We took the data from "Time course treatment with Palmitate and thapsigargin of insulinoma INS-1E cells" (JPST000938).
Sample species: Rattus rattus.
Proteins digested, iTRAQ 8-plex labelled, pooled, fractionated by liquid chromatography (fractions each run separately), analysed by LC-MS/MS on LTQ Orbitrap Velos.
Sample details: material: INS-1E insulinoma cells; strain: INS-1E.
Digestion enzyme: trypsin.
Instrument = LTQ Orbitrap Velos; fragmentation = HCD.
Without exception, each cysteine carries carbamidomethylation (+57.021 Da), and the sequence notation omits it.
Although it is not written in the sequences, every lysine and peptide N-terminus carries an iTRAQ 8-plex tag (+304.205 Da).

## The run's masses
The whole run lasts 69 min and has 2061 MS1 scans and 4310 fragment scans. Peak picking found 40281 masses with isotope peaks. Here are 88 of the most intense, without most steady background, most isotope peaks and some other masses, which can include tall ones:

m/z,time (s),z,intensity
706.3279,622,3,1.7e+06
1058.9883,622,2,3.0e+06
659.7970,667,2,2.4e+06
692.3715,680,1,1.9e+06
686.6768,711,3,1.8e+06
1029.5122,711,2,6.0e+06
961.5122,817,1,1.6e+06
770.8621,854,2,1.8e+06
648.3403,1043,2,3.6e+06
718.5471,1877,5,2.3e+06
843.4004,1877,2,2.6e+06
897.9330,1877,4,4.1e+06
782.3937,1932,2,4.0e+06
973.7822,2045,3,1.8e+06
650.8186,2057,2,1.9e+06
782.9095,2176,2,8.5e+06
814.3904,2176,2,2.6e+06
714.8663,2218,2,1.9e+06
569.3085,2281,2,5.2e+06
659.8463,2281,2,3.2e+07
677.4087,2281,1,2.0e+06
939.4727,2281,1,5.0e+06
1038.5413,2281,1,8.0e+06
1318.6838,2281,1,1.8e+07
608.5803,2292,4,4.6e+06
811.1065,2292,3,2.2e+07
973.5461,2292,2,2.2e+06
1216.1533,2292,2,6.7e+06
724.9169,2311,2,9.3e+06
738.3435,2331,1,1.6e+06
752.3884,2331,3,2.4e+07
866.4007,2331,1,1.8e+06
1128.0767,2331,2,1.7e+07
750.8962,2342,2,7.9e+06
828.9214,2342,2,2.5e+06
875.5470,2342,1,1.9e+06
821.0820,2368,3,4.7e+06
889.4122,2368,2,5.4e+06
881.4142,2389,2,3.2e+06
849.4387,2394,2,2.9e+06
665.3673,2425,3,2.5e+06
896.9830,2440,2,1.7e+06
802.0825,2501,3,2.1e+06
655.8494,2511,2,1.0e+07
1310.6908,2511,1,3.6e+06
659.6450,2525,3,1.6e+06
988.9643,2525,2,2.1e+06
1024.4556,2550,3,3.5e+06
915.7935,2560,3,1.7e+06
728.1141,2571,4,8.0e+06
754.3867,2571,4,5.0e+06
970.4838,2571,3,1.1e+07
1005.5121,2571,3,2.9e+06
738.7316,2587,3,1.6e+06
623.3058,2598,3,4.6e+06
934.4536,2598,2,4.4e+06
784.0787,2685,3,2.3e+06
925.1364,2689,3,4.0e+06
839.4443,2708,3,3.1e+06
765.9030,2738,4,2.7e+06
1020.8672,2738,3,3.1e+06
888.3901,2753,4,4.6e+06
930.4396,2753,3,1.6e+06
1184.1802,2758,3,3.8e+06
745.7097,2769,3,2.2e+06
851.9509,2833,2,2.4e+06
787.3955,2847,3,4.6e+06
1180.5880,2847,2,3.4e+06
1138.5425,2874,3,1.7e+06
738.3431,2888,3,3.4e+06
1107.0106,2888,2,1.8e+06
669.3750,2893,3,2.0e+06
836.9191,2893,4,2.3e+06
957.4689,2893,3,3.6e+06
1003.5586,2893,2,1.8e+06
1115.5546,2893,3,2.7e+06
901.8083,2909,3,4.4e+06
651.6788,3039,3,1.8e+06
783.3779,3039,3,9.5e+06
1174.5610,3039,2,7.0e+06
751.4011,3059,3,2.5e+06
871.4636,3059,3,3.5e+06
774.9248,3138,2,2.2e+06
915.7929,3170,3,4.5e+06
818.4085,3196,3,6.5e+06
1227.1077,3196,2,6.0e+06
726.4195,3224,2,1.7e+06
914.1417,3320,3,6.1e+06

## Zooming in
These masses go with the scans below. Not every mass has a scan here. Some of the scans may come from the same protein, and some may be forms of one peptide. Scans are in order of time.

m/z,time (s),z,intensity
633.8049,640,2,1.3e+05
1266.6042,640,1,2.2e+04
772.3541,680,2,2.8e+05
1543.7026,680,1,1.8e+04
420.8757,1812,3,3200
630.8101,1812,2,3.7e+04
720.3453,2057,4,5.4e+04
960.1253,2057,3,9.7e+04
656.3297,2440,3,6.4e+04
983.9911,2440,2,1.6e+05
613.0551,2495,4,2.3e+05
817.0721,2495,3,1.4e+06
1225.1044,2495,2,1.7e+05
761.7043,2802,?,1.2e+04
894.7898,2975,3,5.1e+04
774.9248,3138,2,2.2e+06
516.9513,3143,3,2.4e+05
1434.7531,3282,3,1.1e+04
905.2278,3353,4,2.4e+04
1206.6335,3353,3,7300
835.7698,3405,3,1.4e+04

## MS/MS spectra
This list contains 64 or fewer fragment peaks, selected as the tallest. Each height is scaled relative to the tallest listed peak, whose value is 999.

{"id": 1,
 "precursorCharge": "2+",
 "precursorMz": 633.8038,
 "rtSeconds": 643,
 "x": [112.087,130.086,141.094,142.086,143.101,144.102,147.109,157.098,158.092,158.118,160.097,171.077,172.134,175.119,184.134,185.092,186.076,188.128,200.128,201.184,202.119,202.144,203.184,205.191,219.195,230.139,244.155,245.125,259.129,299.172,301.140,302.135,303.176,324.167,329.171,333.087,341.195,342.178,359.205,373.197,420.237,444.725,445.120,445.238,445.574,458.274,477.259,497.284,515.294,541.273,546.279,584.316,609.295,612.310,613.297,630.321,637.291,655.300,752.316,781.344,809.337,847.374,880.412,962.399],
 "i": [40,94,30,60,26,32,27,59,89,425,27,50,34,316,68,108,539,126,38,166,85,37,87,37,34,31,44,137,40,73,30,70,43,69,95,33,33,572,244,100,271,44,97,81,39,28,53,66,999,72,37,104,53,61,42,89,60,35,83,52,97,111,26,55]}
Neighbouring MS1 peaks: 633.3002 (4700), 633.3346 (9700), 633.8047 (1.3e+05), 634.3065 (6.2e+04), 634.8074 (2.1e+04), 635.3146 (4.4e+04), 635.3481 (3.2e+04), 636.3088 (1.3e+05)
Peak identities:
* 175.12 = y1 +R
* 359.21 = y3 +PS
* 458.27 = y4 +V
* 515.29 = y5 +G
* 630.32 = y6 +N[Deamidated]
* 847.37 = y8 +GC
* 420.24 = b1 +D
* 477.26 = b2 +G
* 637.29 = b3 +C
* 752.32 = b4 +N[Deamidated]
* 809.34 = b5 +G
* 158.09 = y1-NH3
* 245.13 = y2-NH3
* 341.20 = y3-H2O
* 342.18 = y3-NH3
* 497.28 = y5-H2O
* 612.31 = y6-H2O
* 613.30 = y6-NH3
* 609.30 = a3
* 781.34 = a5
* 157.10 = internal GV
* 185.09 = internal PS
* 333.09 = internal GCN[Deamidated]
* 112.09 = R-NH3 immonium
Suggested sequence: DGCN[Deamidated]GVPSR (very strong, 99%)

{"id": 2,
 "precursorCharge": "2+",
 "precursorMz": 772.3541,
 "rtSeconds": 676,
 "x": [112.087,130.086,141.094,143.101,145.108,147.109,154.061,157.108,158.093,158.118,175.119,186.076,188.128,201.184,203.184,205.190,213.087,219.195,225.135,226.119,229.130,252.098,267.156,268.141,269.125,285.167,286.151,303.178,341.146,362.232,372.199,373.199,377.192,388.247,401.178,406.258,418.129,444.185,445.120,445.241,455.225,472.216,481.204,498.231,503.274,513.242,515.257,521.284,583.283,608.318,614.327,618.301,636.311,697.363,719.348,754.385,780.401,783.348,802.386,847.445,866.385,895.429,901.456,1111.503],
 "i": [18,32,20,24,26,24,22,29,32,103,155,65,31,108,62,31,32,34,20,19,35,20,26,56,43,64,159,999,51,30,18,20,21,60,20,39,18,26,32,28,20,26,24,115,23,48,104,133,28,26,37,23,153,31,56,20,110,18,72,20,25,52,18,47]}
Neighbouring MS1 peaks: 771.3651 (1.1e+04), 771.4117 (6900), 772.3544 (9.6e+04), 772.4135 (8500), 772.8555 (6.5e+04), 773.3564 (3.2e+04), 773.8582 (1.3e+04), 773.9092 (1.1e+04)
Peak identities:
* 175.12 = y1 +R
* 303.18 = y2 +Q
* 515.26 = y4 +PD
* 614.33 = y5 +V
* 406.26 = b1 +T
* 521.28 = b2 +D
* 636.31 = b3 +D
* 783.35 = b4 +M[Oxidation]
* 157.11 = y1-H2O
* 158.09 = y1-NH3
* 285.17 = y2-H2O
* 286.15 = y2-NH3
* 401.18 = y3-NH3
* 498.23 = y4-NH3
* 697.36 = y6-CH4SO
* 503.27 = b2-H2O
* 618.30 = b3-H2O
* 719.35 = b4-CH4SO
* 866.39 = b5-CH4SO
* 608.32 = a3
* 213.09 = internal PD
* 341.15 = internal PDQ
* 112.09 = R-NH3 immonium
Suggested sequence: TDDM[Oxidation]M[Oxidation]VPDQR (very strong, 99%)

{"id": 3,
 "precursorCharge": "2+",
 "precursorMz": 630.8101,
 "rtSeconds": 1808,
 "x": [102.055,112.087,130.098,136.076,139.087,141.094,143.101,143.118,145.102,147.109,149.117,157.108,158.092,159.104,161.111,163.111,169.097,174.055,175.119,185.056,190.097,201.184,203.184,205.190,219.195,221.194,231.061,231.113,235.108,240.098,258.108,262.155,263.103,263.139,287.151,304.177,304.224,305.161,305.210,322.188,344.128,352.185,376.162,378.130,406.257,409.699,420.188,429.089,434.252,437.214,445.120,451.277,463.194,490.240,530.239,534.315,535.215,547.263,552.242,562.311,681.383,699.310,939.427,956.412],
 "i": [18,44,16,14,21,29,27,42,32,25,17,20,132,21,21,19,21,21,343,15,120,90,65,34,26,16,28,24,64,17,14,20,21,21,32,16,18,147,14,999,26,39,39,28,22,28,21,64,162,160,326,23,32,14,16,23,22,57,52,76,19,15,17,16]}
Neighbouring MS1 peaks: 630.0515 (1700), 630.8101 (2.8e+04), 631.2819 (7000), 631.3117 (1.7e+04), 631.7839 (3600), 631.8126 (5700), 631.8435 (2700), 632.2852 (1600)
Peak identities:
* 175.12 = y1 +R
* 322.19 = y2 +F
* 437.21 = y3 +D
* 552.24 = y4 +N[Deamidated]
* 699.31 = y5 +F
* 434.25 = b1 +E
* 562.31 = b2 +Q
* 939.43 = b5 +FN[Deamidated]D
* 157.11 = y1-H2O
* 158.09 = y1-NH3
* 304.18 = y2-H2O
* 305.16 = y2-NH3
* 420.19 = y3-NH3
* 535.22 = y4-NH3
* 406.26 = a1
* 534.32 = a2
* 681.38 = a3
* 231.06 = internal N[Deamidated]D
* 235.11 = internal FN[Deamidated]-CO
* 263.10 = internal FN[Deamidated]
* 378.13 = internal FN[Deamidated]D
* 102.06 = E immonium
* 112.09 = R-NH3 immonium
* 305.21 = whole tag
Suggested sequence: EQFN[Deamidated]DFR (very strong, 99%)

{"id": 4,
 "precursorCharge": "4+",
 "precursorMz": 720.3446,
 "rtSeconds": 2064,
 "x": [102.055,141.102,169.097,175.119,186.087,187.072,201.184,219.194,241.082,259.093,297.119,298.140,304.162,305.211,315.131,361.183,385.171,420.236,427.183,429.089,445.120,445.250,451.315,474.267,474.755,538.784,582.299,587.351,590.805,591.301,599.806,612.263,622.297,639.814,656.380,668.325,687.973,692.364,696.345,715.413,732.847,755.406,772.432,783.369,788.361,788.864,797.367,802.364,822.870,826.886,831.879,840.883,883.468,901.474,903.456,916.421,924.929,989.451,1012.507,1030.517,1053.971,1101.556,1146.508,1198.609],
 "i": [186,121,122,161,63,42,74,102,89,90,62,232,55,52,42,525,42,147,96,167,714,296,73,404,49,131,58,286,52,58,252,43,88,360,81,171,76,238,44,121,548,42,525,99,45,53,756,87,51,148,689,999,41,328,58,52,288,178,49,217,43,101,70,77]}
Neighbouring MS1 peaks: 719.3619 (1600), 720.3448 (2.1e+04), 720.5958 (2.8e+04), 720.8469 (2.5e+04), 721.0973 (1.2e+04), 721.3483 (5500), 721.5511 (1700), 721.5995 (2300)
Peak identities:
* 175.12 = y1 +R
* 304.16 = y2 +E
* 361.18 = y3 +G
* 474.27 = y4 +L
* 587.35 = y5 +L
* 715.41 = y6 +Q
* 772.43 = y7 +G
* 901.47 = y8 +E
* 1030.52 = y9 +E
* 1101.56 = y10 +A
* 1198.61 = y11 +P
* 599.81 = y11++
* 420.24 = b1 +D
* 622.30 = b3 +SD
* 474.76 = b6++ +RVA
* 538.78 = b7++ +Q
* 582.30 = b8++ +S
* 639.81 = b9++ +D
* 668.33 = b10++ +G
* 732.85 = b11++ +E
* 797.37 = b12++ +E
* 840.88 = b13++ +S
* 924.93 = b15++ +PA
* 989.45 = b16++ +E
* 1053.97 = b17++ +E
* 1146.51 = b19++ +GQ
* 755.41 = y7-NH3
* 883.47 = y8-H2O
* 1012.51 = y9-H2O
* 590.81 = y11-H2O++
* 788.36 = b12-H2O++
* 831.88 = b13-H2O++
* 916.42 = b15-NH3++
* 141.10 = internal PA-CO
* 169.10 = internal PA
* 186.09 = internal GQ
* 187.07 = internal GE
* 241.08 = internal EE-H2O
* 259.09 = internal EE
* 297.12 = internal EGQ-H2O
* 298.14 = internal PAE
* 315.13 = internal EGQ
* 385.17 = internal ESPA
* 427.18 = internal PAEE
* 612.26 = internal PAEEGQ
* 102.06 = E immonium
* 305.21 = whole tag
* 591.30 = y11-H2O++ 13C
* 788.86 = b12-H2O++ 13C
Suggested sequence: DSDRVAQSDGEESPAEEGQLLGER (very strong, 99%)

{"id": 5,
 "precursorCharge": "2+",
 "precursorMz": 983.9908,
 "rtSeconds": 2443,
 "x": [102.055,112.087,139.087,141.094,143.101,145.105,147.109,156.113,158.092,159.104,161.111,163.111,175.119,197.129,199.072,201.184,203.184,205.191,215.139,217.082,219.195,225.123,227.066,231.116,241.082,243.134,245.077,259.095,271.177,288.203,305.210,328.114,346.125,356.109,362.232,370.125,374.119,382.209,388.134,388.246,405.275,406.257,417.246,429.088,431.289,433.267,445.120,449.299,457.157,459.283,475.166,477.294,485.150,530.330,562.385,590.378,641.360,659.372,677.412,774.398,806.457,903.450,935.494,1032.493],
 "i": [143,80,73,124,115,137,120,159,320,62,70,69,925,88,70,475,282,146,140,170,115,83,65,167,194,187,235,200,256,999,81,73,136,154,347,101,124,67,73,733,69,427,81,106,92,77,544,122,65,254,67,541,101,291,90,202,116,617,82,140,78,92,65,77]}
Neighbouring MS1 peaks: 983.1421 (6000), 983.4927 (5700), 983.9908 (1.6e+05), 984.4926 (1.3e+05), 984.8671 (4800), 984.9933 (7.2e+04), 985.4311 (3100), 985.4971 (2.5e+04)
Peak identities:
* 175.12 = y1 +R
* 288.20 = y2 +L
* 417.25 = y3 +E
* 530.33 = y4 +L
* 659.37 = y5 +E
* 774.40 = y6 +D
* 903.45 = y7 +E
* 1032.49 = y8 +E
* 406.26 = b1 +T
* 477.29 = b2 +A
* 590.38 = b3 +L
* 677.41 = b4 +S
* 806.46 = b5 +E
* 935.49 = b6 +E
* 158.09 = y1-NH3
* 271.18 = y2-NH3
* 641.36 = y5-H2O
* 459.28 = b2-H2O
* 449.30 = a2
* 562.39 = a3
* 199.07 = internal SE-H2O
* 215.14 = internal EL-CO
* 217.08 = internal SE
* 225.12 = internal EL-H2O
* 227.07 = internal ED-H2O
* 241.08 = internal EE-H2O
* 243.13 = internal EL
* 245.08 = internal ED
* 259.10 = internal EE
* 328.11 = internal SEE-H2O
* 346.13 = internal SEE
* 356.11 = internal EED-H2O
* 370.13 = internal EEE-H2O
* 374.12 = internal EED
* 388.13 = internal EEE
* 475.17 = internal SEEE
* 102.06 = E immonium
* 112.09 = R-NH3 immonium
* 305.21 = whole tag
Suggested sequence: TALSEEEEDELELR (very strong, 99%)

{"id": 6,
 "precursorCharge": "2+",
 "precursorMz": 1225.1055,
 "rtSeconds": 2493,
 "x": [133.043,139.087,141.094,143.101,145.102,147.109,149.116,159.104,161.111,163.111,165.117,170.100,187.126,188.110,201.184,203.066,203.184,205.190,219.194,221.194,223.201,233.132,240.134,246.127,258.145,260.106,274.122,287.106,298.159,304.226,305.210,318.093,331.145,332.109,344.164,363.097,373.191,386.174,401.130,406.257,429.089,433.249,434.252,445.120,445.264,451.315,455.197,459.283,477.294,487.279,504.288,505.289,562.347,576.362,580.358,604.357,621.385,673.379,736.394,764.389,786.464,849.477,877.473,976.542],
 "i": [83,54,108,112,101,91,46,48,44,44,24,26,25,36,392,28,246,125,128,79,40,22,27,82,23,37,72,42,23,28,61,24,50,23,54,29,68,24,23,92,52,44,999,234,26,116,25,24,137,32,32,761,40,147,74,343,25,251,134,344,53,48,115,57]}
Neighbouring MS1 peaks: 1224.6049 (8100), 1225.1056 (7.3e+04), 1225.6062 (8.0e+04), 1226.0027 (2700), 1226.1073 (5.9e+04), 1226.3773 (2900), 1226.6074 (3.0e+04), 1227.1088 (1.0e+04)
Peak identities:
* 451.32 = y1 +K
* 580.36 = y2 +E
* 434.25 = b1 +E
* 505.29 = b2 +A
* 604.36 = b3 +V
* 764.39 = b4 +C
* 877.47 = b5 +I
* 976.54 = b6 +V
* 562.35 = y2-H2O
* 487.28 = b2-H2O
* 406.26 = a1
* 477.29 = a2
* 576.36 = a3
* 736.39 = a4
* 849.48 = a5
* 203.07 = internal SD
* 246.13 = internal CI-CO
* 260.11 = internal VC
* 274.12 = internal CI
* 318.09 = internal SDD
* 331.15 = internal AVC
* 332.11 = internal DDT
* 363.10 = internal CSD
* 373.19 = internal VCI
* 133.04 = C(cam) immonium
* 305.21 = whole tag
Suggested sequence: EAVCIVLSDDTCSDEK (very strong, 99%)

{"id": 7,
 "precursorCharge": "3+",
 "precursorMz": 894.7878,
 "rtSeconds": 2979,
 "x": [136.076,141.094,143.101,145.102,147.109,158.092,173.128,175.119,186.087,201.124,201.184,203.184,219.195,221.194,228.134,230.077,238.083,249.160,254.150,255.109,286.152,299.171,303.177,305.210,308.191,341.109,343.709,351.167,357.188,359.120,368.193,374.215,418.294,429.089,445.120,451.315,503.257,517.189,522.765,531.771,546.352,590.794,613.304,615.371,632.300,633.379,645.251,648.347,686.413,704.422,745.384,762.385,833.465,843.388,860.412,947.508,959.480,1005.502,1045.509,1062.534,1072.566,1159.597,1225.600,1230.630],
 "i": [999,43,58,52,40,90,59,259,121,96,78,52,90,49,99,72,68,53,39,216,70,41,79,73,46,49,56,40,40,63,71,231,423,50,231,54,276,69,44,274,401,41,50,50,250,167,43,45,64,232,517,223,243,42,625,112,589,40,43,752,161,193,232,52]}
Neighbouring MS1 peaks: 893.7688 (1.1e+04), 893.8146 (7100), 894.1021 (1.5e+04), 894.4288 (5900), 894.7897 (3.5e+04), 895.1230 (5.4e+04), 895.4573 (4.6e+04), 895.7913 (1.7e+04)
Peak identities:
* 175.12 = y1 +R
* 303.18 = y2 +Q
* 374.22 = y3 +A
* 503.26 = y4 +E
* 632.30 = y5 +E
* 745.38 = y6 +I
* 860.41 = y7 +D
* 959.48 = y8 +V
* 1072.57 = y9 +L
* 1159.60 = y10 +S
* 1230.63 = y11 +A
* 418.29 = b1 +L
* 546.35 = b2 +Q
* 704.42 = b4 +SA
* 833.47 = b5 +E
* 947.51 = b6 +N
* 1062.53 = b7 +D
* 1225.60 = b8 +Y
* 158.09 = y1-NH3
* 286.15 = y2-NH3
* 357.19 = y3-NH3
* 843.39 = y7-NH3
* 615.37 = b3-H2O
* 686.41 = b4-H2O
* 1045.51 = b7-NH3
* 173.13 = internal SL-CO
* 186.09 = internal NA
* 201.12 = internal SL
* 228.13 = internal IN
* 230.08 = internal ND
* 299.17 = internal INA
* 341.11 = internal END-H2O
* 359.12 = internal END
* 136.08 = Y immonium
* 305.21 = whole tag
Suggested sequence: LQSAENDYINASLVDIEEAQR (very strong, 99%)

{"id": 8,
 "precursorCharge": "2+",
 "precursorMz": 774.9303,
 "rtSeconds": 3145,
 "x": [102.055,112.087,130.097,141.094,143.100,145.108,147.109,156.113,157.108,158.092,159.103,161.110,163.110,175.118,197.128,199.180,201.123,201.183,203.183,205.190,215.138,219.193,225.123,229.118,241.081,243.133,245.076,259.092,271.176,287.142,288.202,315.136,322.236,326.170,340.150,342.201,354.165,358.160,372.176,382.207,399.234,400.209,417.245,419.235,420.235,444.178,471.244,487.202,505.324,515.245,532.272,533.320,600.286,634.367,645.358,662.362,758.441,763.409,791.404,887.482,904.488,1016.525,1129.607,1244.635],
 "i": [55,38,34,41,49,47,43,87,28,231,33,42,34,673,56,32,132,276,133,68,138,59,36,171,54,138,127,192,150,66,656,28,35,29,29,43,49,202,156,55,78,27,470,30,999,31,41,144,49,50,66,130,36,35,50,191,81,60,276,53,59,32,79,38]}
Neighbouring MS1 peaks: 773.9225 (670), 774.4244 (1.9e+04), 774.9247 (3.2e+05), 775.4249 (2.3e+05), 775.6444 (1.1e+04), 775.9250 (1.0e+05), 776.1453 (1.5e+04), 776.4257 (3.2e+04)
Peak identities:
* 175.12 = y1 +R
* 288.20 = y2 +L
* 417.25 = y3 +E
* 532.27 = y4 +D
* 645.36 = y5 +I
* 758.44 = y6 +I
* 887.48 = y7 +E
* 1016.53 = y8 +E
* 1129.61 = y9 +I
* 420.24 = b1 +D
* 533.32 = b2 +I
* 662.36 = b3 +E
* 791.40 = b4 +E
* 904.49 = b5 +I
* 157.11 = y1-H2O
* 158.09 = y1-NH3
* 271.18 = y2-NH3
* 399.23 = y3-H2O
* 515.25 = y4-NH3
* 505.32 = a2
* 634.37 = a3
* 763.41 = a4
* 201.12 = internal ID-CO
* 215.14 = internal IE-CO
* 225.12 = internal IE-H2O
* 229.12 = internal ID
* 241.08 = internal EE-H2O
* 243.13 = internal IE
* 245.08 = internal DE
* 259.09 = internal EE
* 340.15 = internal IDE-H2O
* 342.20 = internal IID
* 354.17 = internal IEE-H2O
* 358.16 = internal IDE
* 372.18 = internal IEE
* 471.24 = internal EIID
* 102.06 = E immonium
* 112.09 = R-NH3 immonium
Suggested sequence: DIEEIIDELR (strong, 90%)

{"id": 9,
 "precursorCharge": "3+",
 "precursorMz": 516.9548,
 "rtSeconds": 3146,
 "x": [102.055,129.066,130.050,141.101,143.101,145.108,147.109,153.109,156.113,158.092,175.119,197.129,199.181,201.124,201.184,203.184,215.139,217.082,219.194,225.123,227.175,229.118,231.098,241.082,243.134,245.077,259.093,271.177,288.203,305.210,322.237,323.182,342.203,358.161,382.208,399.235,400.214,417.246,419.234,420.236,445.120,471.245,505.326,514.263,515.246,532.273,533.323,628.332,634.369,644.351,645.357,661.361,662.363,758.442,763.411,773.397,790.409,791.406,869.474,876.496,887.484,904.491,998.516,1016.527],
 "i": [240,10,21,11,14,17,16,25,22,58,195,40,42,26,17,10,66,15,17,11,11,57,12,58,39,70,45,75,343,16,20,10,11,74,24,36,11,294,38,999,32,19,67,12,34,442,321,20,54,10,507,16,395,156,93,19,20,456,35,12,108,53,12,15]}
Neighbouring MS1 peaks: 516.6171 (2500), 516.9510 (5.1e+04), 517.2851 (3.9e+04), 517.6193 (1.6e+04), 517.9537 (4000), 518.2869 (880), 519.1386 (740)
Same neutral mass as scan 8, in a different charge state and at about the same time. The peaks in common include scan 8's y1, y2, y3, y4, y5, y6, y7 and y8.
Peak identities:
* 175.12 = y1 +R
* 288.20 = y2 +L
* 417.25 = y3 +E
* 532.27 = y4 +D
* 645.36 = y5 +I
* 323.18 = y5++
* 758.44 = y6 +I
* 887.48 = y7 +E
* 1016.53 = y8 +E
* 420.24 = b1 +D
* 533.32 = b2 +I
* 662.36 = b3 +E
* 791.41 = b4 +E
* 904.49 = b5 +I
* 158.09 = y1-NH3
* 271.18 = y2-NH3
* 399.24 = y3-H2O
* 514.26 = y4-H2O
* 515.25 = y4-NH3
* 628.33 = y5-NH3
* 869.47 = y7-H2O
* 998.52 = y8-H2O
* 644.35 = b3-H2O
* 773.40 = b4-H2O
* 505.33 = a2
* 634.37 = a3
* 763.41 = a4
* 876.50 = a5
* 199.18 = internal II-CO
* 201.12 = internal ID-CO
* 215.14 = internal IE-CO
* 217.08 = internal DE-CO
* 225.12 = internal IE-H2O
* 227.18 = internal II
* 229.12 = internal ID
* 231.10 = internal EE-CO
* 241.08 = internal EE-H2O
* 243.13 = internal IE
* 245.08 = internal DE
* 259.09 = internal EE
* 342.20 = internal IID
* 358.16 = internal IDE
* 471.25 = internal EIID
* 102.06 = E immonium
* 305.21 = whole tag
Suggested sequence: DIEEIIDELR (strong, 90%)

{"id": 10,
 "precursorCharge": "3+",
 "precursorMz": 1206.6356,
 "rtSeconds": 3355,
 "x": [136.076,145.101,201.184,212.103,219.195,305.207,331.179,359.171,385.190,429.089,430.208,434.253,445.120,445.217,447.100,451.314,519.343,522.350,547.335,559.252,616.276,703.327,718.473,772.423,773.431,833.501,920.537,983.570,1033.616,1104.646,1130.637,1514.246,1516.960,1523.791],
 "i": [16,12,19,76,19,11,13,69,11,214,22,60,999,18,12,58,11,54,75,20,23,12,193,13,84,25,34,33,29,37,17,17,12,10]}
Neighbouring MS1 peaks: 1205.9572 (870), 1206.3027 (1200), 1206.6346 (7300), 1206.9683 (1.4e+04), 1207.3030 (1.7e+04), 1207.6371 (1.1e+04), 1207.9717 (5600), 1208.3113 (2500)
Peak identities:
* 451.31 = y1 +K
* 522.35 = y2 +A
* 718.47 = y4 +PV
* 833.50 = y5 +D
* 920.54 = y6 +S
* 1033.62 = y7 +L
* 1104.65 = y8 +A
* 434.25 = b1 +E
* 547.34 = b2 +L
* 773.43 = b4 +PE
* 983.57 = b6 +PL
* 1130.64 = b7 +F
* 519.34 = a2
* 359.17 = internal PNF
* 430.21 = internal PNFA
* 559.25 = internal PNFAE
* 616.28 = internal PNFAEG
* 703.33 = internal PLFTDE
* 136.08 = Y immonium
* 305.21 = whole tag
Suggested sequence: ELPEPLFTDEFYPNFAEGIALSDPVAK (strong, 90%)

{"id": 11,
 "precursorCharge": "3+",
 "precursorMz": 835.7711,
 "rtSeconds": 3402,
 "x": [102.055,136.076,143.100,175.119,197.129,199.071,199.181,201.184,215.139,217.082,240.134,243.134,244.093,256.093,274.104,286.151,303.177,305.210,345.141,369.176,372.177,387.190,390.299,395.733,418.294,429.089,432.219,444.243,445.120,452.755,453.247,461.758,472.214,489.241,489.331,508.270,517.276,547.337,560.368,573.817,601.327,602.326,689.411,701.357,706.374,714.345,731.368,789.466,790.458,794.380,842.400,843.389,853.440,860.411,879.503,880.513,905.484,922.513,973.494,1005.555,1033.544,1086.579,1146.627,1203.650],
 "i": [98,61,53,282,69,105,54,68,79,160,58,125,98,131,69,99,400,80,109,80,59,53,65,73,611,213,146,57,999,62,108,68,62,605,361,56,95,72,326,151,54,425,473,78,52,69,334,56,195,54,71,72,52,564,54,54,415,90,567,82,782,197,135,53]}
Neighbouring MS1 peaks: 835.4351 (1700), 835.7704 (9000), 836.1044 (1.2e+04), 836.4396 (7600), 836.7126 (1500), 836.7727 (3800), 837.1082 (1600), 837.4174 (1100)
Peak identities:
* 175.12 = y1 +R
* 303.18 = y2 +Q
* 432.22 = y3 +E
* 489.24 = y4 +G
* 602.33 = y5 +L
* 731.37 = y6 +E
* 860.41 = y7 +E
* 973.49 = y8 +I
* 1086.58 = y9 +I
* 418.29 = b1 +I
* 489.33 = b2 +A
* 560.37 = b3 +A
* 689.41 = b4 +E
* 790.46 = b5 +T
* 905.48 = b6 +D
* 1033.54 = b7 +Q
* 1146.63 = b8 +I
* 1203.65 = b9 +G
* 286.15 = y2-NH3
* 472.21 = y4-NH3
* 714.35 = y6-NH3
* 842.40 = y7-H2O
* 843.39 = y7-NH3
* 390.30 = a1
* 1005.56 = a7
* 199.07 = internal TD-H2O
* 215.14 = internal EI-CO
* 217.08 = internal TD
* 243.13 = internal EI
* 244.09 = internal DQ
* 256.09 = internal GSE-H2O
* 274.10 = internal GSE
* 345.14 = internal TDQ
* 372.18 = internal IEE
* 387.19 = internal IGSE
* 102.06 = E immonium
* 305.21 = whole tag
Suggested sequence: IAAETDQIGSEIIEELGEQR (very strong, 99%)

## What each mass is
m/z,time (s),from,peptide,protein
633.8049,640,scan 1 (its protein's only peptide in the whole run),DGCN[Deamidated]GVPSR,Zbtb7a (rests on one peptide)
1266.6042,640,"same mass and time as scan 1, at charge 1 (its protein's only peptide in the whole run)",DGCN[Deamidated]GVPSR,Zbtb7a (rests on one peptide)
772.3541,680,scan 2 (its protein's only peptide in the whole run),TDDM[Oxidation]M[Oxidation]VPDQR,Arid1b (rests on one peptide)
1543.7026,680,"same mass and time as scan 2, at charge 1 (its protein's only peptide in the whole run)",TDDM[Oxidation]M[Oxidation]VPDQR,Arid1b (rests on one peptide)
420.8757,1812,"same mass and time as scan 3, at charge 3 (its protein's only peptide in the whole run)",EQFN[Deamidated]DFR,Rcn1 (rests on one peptide)
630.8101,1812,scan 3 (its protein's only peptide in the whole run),EQFN[Deamidated]DFR,Rcn1 (rests on one peptide)
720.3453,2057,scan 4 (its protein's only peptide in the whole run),DSDRVAQSDGEESPAEEGQLLGER,Sec31a (rests on one peptide)
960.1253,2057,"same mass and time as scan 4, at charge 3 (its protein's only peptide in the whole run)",DSDRVAQSDGEESPAEEGQLLGER,Sec31a (rests on one peptide)
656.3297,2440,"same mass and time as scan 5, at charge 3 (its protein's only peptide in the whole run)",TALSEEEEDELELR,Mdn1 (rests on one peptide)
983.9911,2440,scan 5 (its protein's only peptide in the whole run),TALSEEEEDELELR,Mdn1 (rests on one peptide)
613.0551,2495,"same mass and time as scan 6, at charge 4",EAVCIVLSDDTCSDEK,Vcp
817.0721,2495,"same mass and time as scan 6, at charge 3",EAVCIVLSDDTCSDEK,Vcp
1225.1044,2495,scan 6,EAVCIVLSDDTCSDEK,Vcp
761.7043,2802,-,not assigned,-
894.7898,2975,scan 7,LQSAENDYINASLVDIEEAQR,Ptpn2
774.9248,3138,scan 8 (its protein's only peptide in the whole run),DIEEIIDELR,Ndufv2 (rests on one peptide)
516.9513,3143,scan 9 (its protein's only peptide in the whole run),DIEEIIDELR,Ndufv2 (rests on one peptide)
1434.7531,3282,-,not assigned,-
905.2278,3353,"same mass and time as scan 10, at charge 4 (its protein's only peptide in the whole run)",ELPEPLFTDEFYPNFAEGIALSDPVAK,Bcr (rests on one peptide)
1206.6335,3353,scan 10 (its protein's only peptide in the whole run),ELPEPLFTDEFYPNFAEGIALSDPVAK,Bcr (rests on one peptide)
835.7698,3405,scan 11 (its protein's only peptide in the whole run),IAAETDQIGSEIIEELGEQR,Vti1b (rests on one peptide)